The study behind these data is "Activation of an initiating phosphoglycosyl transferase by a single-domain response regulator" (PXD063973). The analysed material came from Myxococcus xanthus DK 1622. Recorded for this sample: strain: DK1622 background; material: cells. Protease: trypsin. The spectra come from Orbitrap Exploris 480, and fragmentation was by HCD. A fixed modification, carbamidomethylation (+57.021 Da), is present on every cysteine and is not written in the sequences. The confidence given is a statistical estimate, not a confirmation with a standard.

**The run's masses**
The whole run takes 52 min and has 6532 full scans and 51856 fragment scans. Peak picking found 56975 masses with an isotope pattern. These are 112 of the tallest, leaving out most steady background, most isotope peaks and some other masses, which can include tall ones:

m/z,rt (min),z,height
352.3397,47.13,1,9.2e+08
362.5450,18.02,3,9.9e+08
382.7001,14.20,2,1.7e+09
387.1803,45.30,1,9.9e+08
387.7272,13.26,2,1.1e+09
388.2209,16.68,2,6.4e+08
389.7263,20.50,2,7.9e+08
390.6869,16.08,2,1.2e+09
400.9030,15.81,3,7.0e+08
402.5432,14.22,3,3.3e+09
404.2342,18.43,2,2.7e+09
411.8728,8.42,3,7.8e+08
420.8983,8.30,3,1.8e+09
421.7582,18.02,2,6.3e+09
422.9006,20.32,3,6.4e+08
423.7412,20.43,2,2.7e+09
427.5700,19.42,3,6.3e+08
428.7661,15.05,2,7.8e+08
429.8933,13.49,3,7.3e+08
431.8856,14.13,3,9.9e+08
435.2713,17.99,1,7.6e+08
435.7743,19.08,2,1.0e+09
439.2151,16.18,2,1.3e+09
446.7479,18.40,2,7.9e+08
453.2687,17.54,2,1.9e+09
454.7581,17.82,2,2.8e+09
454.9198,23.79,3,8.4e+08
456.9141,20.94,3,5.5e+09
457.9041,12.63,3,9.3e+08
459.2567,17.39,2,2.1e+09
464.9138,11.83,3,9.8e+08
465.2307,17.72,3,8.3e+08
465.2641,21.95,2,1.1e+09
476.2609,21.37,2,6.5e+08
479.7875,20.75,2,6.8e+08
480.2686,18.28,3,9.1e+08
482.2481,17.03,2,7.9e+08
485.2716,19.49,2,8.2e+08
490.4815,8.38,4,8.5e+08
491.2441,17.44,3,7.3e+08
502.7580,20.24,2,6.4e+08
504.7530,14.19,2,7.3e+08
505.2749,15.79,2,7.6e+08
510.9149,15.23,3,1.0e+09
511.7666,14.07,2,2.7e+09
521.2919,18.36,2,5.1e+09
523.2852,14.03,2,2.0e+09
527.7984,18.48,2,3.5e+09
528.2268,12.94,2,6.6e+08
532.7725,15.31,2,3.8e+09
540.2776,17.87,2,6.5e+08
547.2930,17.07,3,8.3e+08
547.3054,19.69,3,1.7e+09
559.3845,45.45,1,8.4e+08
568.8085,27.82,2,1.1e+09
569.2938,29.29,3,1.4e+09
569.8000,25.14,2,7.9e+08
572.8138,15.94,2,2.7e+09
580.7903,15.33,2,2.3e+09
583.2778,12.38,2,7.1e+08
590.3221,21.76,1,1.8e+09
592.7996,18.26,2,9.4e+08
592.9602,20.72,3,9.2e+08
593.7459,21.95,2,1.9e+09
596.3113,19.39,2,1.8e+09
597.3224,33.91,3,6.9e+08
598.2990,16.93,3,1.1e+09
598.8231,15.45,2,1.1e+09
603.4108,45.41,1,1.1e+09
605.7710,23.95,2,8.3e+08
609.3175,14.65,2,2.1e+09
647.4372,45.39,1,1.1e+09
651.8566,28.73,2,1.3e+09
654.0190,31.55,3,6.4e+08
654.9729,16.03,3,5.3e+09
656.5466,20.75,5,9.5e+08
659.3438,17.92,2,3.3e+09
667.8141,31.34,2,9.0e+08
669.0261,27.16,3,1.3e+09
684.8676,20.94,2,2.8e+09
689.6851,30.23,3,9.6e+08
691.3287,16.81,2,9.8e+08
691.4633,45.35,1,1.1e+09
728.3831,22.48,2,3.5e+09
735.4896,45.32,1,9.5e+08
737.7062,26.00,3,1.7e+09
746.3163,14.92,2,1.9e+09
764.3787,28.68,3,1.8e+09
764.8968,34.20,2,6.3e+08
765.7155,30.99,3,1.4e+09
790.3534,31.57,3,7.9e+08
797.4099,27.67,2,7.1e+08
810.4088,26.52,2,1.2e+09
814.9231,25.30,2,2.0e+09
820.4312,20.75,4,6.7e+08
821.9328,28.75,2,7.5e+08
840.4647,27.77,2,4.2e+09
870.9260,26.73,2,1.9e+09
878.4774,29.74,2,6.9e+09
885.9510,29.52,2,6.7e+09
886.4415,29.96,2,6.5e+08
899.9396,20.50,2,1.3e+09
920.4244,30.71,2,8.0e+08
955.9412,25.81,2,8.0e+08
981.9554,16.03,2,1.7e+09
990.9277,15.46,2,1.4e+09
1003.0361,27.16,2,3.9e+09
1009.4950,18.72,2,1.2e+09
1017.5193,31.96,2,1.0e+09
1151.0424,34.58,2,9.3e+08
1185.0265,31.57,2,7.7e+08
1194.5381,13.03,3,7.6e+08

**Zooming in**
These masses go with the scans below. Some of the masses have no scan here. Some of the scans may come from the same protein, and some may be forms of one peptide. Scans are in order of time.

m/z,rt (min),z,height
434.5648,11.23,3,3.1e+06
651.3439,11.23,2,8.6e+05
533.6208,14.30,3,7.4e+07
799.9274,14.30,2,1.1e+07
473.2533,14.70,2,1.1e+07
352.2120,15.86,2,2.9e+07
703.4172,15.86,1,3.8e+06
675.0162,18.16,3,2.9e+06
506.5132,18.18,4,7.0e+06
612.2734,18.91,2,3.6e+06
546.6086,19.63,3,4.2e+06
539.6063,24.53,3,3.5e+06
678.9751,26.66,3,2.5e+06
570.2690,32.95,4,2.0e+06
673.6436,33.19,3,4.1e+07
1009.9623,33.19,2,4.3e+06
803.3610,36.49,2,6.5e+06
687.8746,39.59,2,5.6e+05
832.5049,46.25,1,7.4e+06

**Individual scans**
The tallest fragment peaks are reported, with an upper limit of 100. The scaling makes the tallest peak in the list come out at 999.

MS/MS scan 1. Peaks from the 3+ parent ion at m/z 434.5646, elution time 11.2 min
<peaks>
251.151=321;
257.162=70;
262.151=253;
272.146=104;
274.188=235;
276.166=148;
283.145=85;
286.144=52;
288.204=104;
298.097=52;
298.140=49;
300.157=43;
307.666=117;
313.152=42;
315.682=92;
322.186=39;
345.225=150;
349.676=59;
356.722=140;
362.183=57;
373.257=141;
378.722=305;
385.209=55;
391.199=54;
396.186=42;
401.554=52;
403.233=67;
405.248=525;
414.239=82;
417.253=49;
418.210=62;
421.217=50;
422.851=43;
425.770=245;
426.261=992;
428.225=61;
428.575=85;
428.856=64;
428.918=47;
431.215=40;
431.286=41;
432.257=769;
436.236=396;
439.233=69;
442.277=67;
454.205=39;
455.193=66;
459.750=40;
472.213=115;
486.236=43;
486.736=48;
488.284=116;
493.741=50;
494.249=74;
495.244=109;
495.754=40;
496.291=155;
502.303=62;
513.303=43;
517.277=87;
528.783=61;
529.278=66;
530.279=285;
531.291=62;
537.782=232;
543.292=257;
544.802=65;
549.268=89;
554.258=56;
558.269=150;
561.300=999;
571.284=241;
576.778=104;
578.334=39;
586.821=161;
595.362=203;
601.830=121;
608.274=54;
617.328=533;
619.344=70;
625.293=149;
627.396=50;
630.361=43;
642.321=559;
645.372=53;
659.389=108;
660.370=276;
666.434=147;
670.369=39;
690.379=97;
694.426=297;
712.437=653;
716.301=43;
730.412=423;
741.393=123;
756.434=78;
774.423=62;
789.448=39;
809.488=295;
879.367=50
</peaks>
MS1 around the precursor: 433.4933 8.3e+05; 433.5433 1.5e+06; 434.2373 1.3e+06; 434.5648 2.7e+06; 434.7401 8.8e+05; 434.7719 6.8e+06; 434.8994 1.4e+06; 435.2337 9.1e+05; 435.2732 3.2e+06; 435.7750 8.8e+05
Top hit: NNKDVAVESVAR - 95%
Interpreted peaks:
272.146: y5-18^2
286.144: b5^2
300.157: int(AVE)
313.152: b6-17^2
345.225: y3
385.209: int(DVAV)
432.257: y4
454.205: b4-18
455.193: b4-17
472.213: b4
528.783: y10-17^2
543.292: y5-18
554.258: b5-17
561.300: y5
571.284: b5
625.293: b6-17
642.321: b6
660.370: y6
741.393: b7

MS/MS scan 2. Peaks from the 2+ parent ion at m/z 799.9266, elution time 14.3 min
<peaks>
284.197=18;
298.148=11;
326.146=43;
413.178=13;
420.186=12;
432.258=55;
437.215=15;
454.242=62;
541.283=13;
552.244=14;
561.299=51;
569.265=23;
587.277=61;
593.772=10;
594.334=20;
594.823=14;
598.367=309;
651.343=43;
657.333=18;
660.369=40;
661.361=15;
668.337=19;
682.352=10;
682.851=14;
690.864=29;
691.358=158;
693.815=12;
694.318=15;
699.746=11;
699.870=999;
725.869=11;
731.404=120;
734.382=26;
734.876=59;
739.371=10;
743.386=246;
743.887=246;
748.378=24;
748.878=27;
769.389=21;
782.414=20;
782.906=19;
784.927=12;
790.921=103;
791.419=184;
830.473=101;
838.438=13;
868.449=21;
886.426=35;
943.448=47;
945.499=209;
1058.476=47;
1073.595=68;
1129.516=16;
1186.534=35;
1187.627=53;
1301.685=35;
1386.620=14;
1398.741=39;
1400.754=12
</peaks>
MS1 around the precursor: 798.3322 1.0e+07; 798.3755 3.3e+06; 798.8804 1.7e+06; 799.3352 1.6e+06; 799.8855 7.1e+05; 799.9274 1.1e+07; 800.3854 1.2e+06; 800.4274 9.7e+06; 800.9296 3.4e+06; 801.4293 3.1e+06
Compared with scan 1, the neutral mass is about 297.17 Da heavier. Recurring here: scan 1's y4, y5 and y6. Shifted by that mass: scan 1's b4 to 769.389 (b7 here), b5 to 868.449 (b8 here).
Top hit: ISPNNKDVAVESVAR - 99%
Interpreted peaks:
326.146: int(PNN)
413.178: int(SPNN)
432.258: y4
454.242: int(PNNK)
561.299: y5
569.265: int(PNNKD)
651.343: y12^2
660.369: y6
668.337: int(PNNKDV)
690.864: y13-18^2
691.358: y13-17^2
699.870: y13^2
731.404: y7
734.382: y14-18^2
734.876: y14-17^2
743.386: y14^2
743.887: y14^2+i
769.389: b7
790.921: precursor-18^2
791.419: precursor-17^2
830.473: y8
868.449: b8
945.499: y9
1073.595: y10
1187.627: y11
1301.685: y12
1398.741: y13

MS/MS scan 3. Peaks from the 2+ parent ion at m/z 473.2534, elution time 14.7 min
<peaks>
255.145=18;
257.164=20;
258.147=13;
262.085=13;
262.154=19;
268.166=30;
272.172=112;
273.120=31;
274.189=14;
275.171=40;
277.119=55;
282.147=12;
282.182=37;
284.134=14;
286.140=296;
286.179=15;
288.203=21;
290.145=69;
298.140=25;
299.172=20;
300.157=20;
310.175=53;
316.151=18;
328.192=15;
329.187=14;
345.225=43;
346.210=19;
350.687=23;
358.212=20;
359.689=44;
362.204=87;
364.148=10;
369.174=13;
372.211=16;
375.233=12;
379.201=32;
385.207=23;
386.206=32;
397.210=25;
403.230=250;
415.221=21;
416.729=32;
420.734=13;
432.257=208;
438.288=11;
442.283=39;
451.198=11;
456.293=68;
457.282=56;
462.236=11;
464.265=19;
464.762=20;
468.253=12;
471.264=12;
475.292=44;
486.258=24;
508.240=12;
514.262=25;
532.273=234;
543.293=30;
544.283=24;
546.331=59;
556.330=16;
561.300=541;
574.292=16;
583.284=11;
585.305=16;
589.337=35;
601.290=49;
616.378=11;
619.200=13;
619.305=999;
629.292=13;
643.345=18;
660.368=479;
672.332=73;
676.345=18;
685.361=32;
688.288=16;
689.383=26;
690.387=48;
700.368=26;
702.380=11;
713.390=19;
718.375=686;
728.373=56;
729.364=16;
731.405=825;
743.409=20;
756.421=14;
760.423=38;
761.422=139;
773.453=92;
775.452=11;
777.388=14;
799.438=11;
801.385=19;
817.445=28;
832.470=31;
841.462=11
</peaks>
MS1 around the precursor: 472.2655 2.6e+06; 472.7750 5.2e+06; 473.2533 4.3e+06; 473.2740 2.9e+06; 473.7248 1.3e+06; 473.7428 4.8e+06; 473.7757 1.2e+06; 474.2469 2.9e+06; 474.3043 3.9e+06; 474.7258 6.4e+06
Relative to scan 1, the neutral mass is about 356.18 Da lighter. Shared peaks include that scan's y3, y4, y5 and y6. Shifted by that mass: scan 1's b6 to 286.140 (b3 here), b7 to 385.207 (b4 here).
Top hit: DVAVESVAR - 98%
Interpreted peaks:
258.147: a3
282.147: int(AVE-18)
286.140: b3
298.140: int(VES-18)
300.157: int(AVE)
316.151: int(VES)
345.225: y3
385.207: b4
415.221: int(VESV)
432.257: y4
543.293: y5-18
561.300: y5
643.345: y6-17
660.368: y6
713.390: y7-18
731.405: y7
Likely also present: ALATEIAQK, charge 2, m/z 472.77; its peaks: y2 275.171, y3 346.210, b5 486.258, y6 689.383, y7 760.423

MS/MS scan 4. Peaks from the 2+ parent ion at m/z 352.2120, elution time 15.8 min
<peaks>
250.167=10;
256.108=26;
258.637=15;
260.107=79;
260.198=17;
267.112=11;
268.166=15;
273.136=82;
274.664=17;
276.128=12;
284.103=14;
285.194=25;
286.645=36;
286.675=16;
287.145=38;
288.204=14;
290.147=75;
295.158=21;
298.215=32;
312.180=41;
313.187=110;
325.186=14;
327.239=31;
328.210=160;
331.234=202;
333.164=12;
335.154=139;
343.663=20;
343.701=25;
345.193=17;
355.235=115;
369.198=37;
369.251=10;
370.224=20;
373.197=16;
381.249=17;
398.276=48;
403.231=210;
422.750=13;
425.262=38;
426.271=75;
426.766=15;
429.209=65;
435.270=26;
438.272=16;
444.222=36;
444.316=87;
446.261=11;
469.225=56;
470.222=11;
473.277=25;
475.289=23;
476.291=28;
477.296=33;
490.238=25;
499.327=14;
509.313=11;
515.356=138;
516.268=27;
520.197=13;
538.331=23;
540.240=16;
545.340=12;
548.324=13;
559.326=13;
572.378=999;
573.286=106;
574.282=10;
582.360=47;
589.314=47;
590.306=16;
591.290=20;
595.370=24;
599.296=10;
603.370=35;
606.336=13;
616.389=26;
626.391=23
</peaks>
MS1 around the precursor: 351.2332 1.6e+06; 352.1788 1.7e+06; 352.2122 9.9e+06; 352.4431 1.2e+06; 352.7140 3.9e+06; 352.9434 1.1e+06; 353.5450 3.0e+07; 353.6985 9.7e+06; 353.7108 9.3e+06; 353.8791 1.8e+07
Top hit: MGAILAK - 85%
Interpreted peaks:
260.107: b3
298.215: int(AIL)
331.234: y3
343.701: precursor-17^2
355.235: int(GAIL)
369.251: int(AILA)
444.316: y4
515.356: y5
572.378: y6

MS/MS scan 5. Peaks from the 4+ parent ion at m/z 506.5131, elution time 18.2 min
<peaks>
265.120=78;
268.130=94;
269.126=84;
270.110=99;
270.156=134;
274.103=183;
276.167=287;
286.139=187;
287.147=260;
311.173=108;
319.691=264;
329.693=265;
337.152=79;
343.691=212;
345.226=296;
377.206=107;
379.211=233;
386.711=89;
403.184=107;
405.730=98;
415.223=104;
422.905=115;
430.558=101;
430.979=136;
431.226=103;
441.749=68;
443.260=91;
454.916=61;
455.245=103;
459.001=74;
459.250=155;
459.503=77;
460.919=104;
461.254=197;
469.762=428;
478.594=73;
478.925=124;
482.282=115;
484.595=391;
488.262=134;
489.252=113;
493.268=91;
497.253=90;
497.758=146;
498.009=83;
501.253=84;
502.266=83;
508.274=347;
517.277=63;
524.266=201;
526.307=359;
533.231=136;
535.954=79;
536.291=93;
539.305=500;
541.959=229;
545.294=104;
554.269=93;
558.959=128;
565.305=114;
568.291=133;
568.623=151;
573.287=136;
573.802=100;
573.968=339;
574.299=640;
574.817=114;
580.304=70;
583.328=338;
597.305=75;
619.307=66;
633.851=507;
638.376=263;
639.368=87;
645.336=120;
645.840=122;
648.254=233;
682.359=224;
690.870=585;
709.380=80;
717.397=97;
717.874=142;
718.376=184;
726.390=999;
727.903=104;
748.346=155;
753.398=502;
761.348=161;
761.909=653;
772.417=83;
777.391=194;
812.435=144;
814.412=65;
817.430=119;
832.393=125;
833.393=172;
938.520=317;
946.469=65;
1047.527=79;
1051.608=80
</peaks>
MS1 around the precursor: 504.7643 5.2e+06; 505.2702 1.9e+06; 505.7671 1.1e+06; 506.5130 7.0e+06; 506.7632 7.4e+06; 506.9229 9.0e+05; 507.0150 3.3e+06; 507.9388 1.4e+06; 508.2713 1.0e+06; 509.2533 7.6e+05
Top hit: GDLNTAANTNLGKDVGHLGR - 99%
Interpreted peaks:
268.130: b3-18
270.156: y5^2
286.139: b3
311.173: y6-17^2
319.691: y6^2
345.226: y3
377.206: y7^2
422.905: y12^3
460.919: y13^3
461.254: y9-17^2
469.762: y9^2
482.282: y4
484.595: y14^3
502.266: precursor-17^4
508.274: y15^3
526.307: y10^2
539.305: y5
541.959: y16^3
574.817: y11-17^2
583.328: y11^2
633.851: y12^2
638.376: y6
682.359: y13-17^2
690.870: y13^2
717.397: y14-18^2
717.874: y14-17^2
718.376: y14-17^2+i
726.390: y14^2
753.398: y7
761.909: y15^2
812.435: y16^2
938.520: y9
1051.608: y10
Likely also present: HGAHLGIALDGDADR, charge 3, m/z 506.58; its peaks: b4 403.184, y5 533.231, b6 573.287, y7 761.348

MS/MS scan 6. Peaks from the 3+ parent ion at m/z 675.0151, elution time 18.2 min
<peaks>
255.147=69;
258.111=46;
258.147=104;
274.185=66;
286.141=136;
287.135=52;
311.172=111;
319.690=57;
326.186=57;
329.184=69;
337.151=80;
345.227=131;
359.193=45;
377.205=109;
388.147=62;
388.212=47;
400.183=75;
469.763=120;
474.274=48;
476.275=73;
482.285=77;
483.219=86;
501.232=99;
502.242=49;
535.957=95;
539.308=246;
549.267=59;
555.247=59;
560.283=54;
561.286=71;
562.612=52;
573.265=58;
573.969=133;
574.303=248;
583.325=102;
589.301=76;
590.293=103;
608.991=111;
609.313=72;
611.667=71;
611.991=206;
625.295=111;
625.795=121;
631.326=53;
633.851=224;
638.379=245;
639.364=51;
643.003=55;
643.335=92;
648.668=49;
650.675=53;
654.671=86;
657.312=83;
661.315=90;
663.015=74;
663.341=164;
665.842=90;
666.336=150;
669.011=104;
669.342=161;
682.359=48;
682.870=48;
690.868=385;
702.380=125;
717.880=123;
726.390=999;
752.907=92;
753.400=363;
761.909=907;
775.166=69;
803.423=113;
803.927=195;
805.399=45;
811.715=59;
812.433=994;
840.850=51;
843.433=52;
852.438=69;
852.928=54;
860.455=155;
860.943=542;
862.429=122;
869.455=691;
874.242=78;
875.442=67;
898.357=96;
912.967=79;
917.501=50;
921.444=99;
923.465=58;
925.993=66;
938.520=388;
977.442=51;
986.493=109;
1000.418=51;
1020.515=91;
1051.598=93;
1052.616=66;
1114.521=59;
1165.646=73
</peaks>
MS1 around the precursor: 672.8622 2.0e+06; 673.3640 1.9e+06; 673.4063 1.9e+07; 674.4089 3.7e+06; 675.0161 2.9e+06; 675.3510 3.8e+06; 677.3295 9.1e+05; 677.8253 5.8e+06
Same neutral mass as scan 5, at another charge and at about the same time. Recurring here: scan 5's y9^2, y10, y11^2, y12^2, y13^2, y14^2, y15^2 and y16^2.
Top hit: GDLNTAANTNLGKDVGHLGR - 99%
Interpreted peaks:
258.147: a3
286.141: b3
287.135: int(NTA)
311.172: int(LNT-18)
319.690: y6^2
329.184: int(LNT)
345.227: y3
377.205: y7^2
400.183: b4
469.763: y9^2
482.285: y4
483.219: b5-18
501.232: b5
539.308: y5
555.247: b6-17
583.325: y11^2
625.295: b7-18
633.851: y12^2
638.379: y6
669.011: precursor-18^3
669.342: precursor-17^3
682.359: y13-17^2
690.868: y13^2
717.880: y14-17^2
726.390: y14^2
752.907: y15-18^2
753.400: y7
761.909: y15^2
803.423: y16-18^2
803.927: y16-17^2
812.433: y16^2
860.455: y17-18^2
860.943: y17-17^2
869.455: y17^2
925.993: y18^2
938.520: y9
1051.598: y10
1165.646: y11

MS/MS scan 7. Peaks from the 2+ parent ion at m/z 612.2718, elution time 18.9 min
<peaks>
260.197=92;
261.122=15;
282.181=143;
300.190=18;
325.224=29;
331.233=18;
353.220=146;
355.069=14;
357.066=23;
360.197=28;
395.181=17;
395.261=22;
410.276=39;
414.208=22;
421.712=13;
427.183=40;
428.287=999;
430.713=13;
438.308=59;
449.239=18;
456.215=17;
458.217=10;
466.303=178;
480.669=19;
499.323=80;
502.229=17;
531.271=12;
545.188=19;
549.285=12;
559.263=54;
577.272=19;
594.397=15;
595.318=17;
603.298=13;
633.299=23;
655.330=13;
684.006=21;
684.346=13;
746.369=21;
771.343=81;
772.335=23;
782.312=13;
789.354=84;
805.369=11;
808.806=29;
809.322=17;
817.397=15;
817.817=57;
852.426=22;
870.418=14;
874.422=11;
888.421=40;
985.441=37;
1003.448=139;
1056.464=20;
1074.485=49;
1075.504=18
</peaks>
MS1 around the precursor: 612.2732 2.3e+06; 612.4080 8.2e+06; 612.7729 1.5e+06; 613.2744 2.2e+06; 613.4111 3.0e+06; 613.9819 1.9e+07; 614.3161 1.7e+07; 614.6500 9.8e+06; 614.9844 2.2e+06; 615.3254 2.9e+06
Top hit: EQRYPDVDAM - 99%
Interpreted peaks:
395.181: b6^2
414.208: b3
427.183: int(PDVD)
502.229: b8^2
559.263: b4-18
577.272: b4
771.343: b6-18
789.354: b6
870.418: b7-18
888.421: b7
985.441: b8-18
1003.448: b8
1074.485: b9

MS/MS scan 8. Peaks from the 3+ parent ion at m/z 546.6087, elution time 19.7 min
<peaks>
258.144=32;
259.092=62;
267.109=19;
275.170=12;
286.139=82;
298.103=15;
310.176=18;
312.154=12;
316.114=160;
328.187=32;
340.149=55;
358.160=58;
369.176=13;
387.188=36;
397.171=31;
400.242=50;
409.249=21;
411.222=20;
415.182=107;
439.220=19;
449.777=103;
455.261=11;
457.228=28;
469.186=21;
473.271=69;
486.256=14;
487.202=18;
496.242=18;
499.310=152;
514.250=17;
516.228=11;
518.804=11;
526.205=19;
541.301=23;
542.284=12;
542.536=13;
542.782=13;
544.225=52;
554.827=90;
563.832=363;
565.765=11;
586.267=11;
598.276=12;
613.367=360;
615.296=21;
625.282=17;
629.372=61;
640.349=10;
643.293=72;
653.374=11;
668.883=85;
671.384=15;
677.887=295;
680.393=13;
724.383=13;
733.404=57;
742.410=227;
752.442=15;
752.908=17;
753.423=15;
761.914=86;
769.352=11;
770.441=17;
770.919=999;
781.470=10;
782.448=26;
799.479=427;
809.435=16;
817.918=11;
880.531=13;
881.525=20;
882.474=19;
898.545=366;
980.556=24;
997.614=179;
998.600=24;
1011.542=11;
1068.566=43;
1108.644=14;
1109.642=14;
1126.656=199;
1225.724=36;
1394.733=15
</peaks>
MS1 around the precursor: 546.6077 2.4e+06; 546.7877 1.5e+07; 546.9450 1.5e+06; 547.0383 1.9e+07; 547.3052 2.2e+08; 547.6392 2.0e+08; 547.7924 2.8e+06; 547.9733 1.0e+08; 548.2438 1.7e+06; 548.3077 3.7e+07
Top hit: no peptide assigned
Seems to contain ions of: VGEEVEVVGLRPTQK, charge 3, m/z 547.30; its peaks: y2 275.170, b3 286.139, b4 415.182, y4 473.271, b5 514.250, y5 629.372, b6 643.293, y7 799.479, y8 898.545, y9 997.614, b10 1011.542, y10 1126.656, y11 1225.724

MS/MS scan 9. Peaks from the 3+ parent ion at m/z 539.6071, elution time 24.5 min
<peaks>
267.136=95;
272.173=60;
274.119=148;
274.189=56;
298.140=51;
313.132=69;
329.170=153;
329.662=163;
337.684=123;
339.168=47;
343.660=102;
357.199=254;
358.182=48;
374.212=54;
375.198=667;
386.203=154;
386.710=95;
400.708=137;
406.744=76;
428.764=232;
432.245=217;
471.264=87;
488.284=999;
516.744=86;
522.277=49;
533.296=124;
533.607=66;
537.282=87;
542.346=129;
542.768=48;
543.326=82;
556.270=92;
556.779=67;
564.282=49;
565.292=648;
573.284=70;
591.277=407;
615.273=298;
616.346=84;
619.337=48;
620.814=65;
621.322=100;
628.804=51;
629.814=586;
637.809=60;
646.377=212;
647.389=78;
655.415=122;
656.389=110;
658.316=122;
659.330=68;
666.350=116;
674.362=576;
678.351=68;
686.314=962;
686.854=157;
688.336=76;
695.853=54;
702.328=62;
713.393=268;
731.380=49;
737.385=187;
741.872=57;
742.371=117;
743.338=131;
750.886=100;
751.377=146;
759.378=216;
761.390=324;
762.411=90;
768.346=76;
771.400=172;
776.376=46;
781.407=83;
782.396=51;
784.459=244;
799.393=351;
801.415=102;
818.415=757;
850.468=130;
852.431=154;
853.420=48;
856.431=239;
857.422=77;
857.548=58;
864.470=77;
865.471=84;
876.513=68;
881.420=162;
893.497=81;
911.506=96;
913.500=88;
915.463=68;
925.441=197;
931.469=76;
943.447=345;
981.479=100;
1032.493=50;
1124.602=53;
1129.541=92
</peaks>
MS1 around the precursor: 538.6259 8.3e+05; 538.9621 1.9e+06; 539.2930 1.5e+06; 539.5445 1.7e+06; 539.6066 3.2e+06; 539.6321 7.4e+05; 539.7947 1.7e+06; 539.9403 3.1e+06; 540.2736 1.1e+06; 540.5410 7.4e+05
Top hit: AEREEALGSWLEAR - 99%
Interpreted peaks:
274.119: int(SW)
329.170: y5-17^2
337.684: y5^2
343.660: b6^2
375.198: y3
400.708: y7-18^2
488.284: y4
533.607: precursor-18^3
615.273: b5
658.316: a6
674.362: y5
686.314: b6
761.390: y6
771.400: a7
799.393: b7
818.415: y7
913.500: y8-18
925.441: b9-18
943.447: b9

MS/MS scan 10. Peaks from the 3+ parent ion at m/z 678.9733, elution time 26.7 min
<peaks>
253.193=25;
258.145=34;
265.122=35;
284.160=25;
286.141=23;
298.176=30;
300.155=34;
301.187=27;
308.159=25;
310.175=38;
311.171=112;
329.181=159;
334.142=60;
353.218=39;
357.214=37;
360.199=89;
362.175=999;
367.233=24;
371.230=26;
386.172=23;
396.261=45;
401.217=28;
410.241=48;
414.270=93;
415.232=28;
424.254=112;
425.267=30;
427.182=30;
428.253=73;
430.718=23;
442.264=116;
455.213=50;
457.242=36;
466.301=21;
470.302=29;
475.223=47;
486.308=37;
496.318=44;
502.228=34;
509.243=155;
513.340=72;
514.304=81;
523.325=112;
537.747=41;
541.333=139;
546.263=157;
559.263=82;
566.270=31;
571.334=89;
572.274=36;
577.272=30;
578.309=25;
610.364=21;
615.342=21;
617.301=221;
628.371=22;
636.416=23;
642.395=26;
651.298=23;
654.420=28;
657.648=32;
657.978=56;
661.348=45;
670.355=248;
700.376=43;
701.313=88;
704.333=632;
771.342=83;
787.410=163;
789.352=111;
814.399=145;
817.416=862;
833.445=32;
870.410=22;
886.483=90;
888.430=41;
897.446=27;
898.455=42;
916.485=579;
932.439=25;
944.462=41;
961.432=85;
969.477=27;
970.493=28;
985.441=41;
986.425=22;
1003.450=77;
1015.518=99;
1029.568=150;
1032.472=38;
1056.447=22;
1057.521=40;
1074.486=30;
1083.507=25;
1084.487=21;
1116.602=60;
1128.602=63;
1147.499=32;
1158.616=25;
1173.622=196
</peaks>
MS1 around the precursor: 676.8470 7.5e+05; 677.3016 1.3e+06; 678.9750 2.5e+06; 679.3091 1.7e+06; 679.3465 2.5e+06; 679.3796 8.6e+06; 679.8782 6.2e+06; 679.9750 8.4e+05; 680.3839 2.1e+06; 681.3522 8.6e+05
Against scan 7, this peptide measures about 811.37 Da heavier. The peaks in common include scan 7's b4, b6, b7, b8, b8^2 and b9.
Top hit: EQRYPDVDAM(+15.99)LEDFYK - 90%
Interpreted peaks:
310.175: y2
386.172: b6-18^2
457.242: y3
502.228: b8^2
537.747: b9^2
559.263: b4-18
572.274: y4
577.272: b4
701.313: y5
771.342: b6-18
789.352: b6
814.399: y6
870.410: b7-18
888.430: b7
961.432: y7
985.441: b8-18
986.425: b8-17
1003.450: b8
1032.472: y8
1074.486: b9
1083.507: y9-64
1147.499: y9
Likely also present: ALGSLVLSAADANR, charge 2, m/z 679.38; its peaks: b4 329.181, y3 360.199, b5 442.264, y4 475.223, b6 541.333, y5 546.263, y6 617.301, b7 654.420, y7 704.333, y8 817.416, y9 916.485, y10 1029.568, y11 1116.602, y12 1173.622

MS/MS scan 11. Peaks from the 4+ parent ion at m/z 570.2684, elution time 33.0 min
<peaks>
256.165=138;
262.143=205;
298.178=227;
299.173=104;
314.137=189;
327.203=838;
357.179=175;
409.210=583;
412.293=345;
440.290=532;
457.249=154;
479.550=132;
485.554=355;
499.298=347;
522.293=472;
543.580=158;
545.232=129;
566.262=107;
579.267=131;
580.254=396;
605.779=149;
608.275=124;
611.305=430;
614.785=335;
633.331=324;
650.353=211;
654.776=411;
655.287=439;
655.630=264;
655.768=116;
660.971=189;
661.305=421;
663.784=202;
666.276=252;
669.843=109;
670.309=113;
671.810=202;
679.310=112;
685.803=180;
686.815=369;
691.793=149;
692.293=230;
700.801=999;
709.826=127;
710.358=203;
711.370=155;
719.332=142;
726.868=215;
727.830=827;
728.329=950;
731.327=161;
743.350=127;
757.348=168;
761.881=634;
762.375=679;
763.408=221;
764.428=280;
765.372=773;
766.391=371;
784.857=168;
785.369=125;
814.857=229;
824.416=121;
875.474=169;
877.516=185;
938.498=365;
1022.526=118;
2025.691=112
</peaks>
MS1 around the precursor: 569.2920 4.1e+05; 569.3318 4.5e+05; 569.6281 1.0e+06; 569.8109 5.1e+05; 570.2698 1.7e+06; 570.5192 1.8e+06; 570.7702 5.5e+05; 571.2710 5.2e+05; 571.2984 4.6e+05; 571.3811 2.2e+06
Top hit: unassigned

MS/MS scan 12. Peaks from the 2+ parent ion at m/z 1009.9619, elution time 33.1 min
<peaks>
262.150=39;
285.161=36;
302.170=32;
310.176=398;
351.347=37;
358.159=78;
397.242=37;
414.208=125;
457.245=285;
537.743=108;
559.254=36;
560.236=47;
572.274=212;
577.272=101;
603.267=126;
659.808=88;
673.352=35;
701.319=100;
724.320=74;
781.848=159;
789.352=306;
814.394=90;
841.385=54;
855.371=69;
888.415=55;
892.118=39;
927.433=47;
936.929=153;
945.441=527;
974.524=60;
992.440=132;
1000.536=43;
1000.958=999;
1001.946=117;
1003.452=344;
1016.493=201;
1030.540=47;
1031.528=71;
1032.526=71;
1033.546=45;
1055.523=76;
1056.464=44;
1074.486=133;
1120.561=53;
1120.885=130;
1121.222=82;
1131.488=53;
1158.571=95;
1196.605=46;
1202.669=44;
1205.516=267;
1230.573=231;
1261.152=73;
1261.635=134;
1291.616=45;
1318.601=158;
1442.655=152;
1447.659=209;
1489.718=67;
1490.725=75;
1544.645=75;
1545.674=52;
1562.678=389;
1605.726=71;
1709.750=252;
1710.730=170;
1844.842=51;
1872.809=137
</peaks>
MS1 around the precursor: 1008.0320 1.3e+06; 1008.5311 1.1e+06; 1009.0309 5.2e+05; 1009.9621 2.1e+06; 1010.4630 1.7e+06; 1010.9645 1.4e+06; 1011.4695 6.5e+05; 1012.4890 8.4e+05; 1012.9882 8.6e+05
Against scan 10, the neutral mass is about 15.99 Da lighter. Shared peaks include scan 10's b8, b9, b9^2, y2, y3, y4, y5 and y6. Shifted by that mass: that scan's y7 to 945.441, y8 to 1016.493, y9 to 1131.488.
Top hit: EQRYPDVDAMLEDFYK - 99%
Interpreted peaks:
310.176: y2
358.159: int(LED)
414.208: b3
457.245: y3
537.743: b9^2
559.254: b4-18
560.236: b4-17
572.274: y4
577.272: b4
603.267: b10^2
659.808: b11^2
701.319: y5
724.320: b12^2
781.848: b13^2
789.352: b6
814.394: y6
855.371: b14^2
888.415: b7
927.433: y7-18
936.929: y15-17^2
945.441: y7
1000.958: precursor-18^2
1003.452: b8
1016.493: y8
1056.464: b9-18
1074.486: b9
1131.488: y9
1205.516: b10
1230.573: y10
1318.601: b11
1442.655: y12
1447.659: b12
1544.645: b13-18
1545.674: b13-17
1562.678: b13
1605.726: y13
1709.750: b14
1872.809: b15

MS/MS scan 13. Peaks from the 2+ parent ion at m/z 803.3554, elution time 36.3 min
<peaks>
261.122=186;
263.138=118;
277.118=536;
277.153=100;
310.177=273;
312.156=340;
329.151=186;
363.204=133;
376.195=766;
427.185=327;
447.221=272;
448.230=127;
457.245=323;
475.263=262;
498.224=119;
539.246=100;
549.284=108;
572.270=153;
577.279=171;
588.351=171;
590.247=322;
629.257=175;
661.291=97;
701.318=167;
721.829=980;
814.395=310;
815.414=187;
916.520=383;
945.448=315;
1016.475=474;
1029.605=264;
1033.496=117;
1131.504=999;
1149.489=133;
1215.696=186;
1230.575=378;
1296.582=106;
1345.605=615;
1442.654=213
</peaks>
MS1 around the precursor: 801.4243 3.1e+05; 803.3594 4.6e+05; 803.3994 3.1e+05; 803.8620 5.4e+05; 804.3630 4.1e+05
Relative to scan 12, the neutral mass is about 413.21 Da lighter. Shared peaks include scan 12's y4, y5, y6, y7, y8, y9, y10 and y12. Moved by the same mass: that scan's b8 to 590.247 (b5 here), b13 to 1149.489 (b10 here).
Top hit: YPDVDAMLEDFYK - 90%
Interpreted peaks:
261.122: b2
310.177: y2
312.156: int(PDV)
427.185: int(PDVD)
457.245: y3
498.224: int(PDVDA)
572.270: y4
590.247: b5
661.291: b6
701.318: y5
721.829: y12^2
814.395: y6
945.448: y7
1016.475: y8
1131.504: y9
1149.489: b10
1230.575: y10
1345.605: y11
1442.654: y12

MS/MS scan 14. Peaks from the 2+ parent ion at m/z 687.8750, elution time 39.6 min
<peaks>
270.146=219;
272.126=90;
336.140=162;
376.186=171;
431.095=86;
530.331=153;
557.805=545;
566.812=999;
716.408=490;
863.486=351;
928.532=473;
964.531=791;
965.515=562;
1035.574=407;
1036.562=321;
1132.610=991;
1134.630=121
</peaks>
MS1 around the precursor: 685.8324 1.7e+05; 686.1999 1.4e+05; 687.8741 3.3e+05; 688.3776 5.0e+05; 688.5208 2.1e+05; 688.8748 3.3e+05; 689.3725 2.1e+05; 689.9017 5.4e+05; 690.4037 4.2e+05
Top hit: LEPATFWELLR - 99%
Interpreted peaks:
270.146: int(PAT)
530.331: y4
557.805: y9-18^2
566.812: y9^2
716.408: y5
863.486: y6
964.531: y7
1035.574: y8
1132.610: y9

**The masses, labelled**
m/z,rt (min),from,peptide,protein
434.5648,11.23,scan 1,NNKDVAVESVAR,"Transporter, MotA/TolQ/ExbB proton channel family (Q1DCB8)"
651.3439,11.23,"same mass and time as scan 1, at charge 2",NNKDVAVESVAR,"Transporter, MotA/TolQ/ExbB proton channel family (Q1DCB8)"
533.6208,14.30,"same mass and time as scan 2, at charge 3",ISPNNKDVAVESVAR,"Transporter, MotA/TolQ/ExbB proton channel family (Q1DCB8)"
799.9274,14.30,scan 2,ISPNNKDVAVESVAR,"Transporter, MotA/TolQ/ExbB proton channel family (Q1DCB8)"
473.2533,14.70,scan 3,DVAVESVAR,"Transporter, MotA/TolQ/ExbB proton channel family (Q1DCB8)"
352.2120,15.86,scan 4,MGAILAK,"Transporter, MotA/TolQ/ExbB proton channel family (Q1DCB8)"
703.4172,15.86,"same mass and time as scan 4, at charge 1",MGAILAK,"Transporter, MotA/TolQ/ExbB proton channel family (Q1DCB8)"
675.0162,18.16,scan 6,GDLNTAANTNLGKDVGHLGR,"Transporter, MotA/TolQ/ExbB proton channel family (Q1DCB8)"
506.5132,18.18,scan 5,GDLNTAANTNLGKDVGHLGR,"Transporter, MotA/TolQ/ExbB proton channel family (Q1DCB8)"
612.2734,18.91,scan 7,EQRYPDVDAM,Serine-threonine protein kinase (Q1DDC5)
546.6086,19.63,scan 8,unassigned,-
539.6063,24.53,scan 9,AEREEALGSWLEAR,histidine kinase (Q1CXR8)
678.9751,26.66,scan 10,EQRYPDVDAM(+15.99)LEDFYK,Serine-threonine protein kinase (Q1DDC5)
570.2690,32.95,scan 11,unassigned,-
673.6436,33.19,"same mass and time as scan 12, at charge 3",EQRYPDVDAMLEDFYK,Serine-threonine protein kinase (Q1DDC5)
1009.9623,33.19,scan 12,EQRYPDVDAMLEDFYK,Serine-threonine protein kinase (Q1DDC5)
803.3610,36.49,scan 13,YPDVDAMLEDFYK,Serine-threonine protein kinase (Q1DDC5)
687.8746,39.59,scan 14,LEPATFWELLR,histidine kinase (Q1CXR8)
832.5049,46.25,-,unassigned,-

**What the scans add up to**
- Scans 1, 2, 3, 4, 5 and 6: 5 peptides of Transporter, MotA/TolQ/ExbB proton channel family (MXAN_1448, Q1DCB8). These scans cover residues 55-81 and 92-106 of its 227 residues.
- Scans 7, 10, 12 and 13: 3 peptides of Serine-threonine protein kinase (MXAN_1088, Q1DDC5). These scans cover residues 479-494 of its 516 residues.
- Scans 9 and 14: 2 peptides of histidine kinase (MXAN_6688, Q1CXR8). These scans cover residues 108-118 and 226-239 of its 462 residues.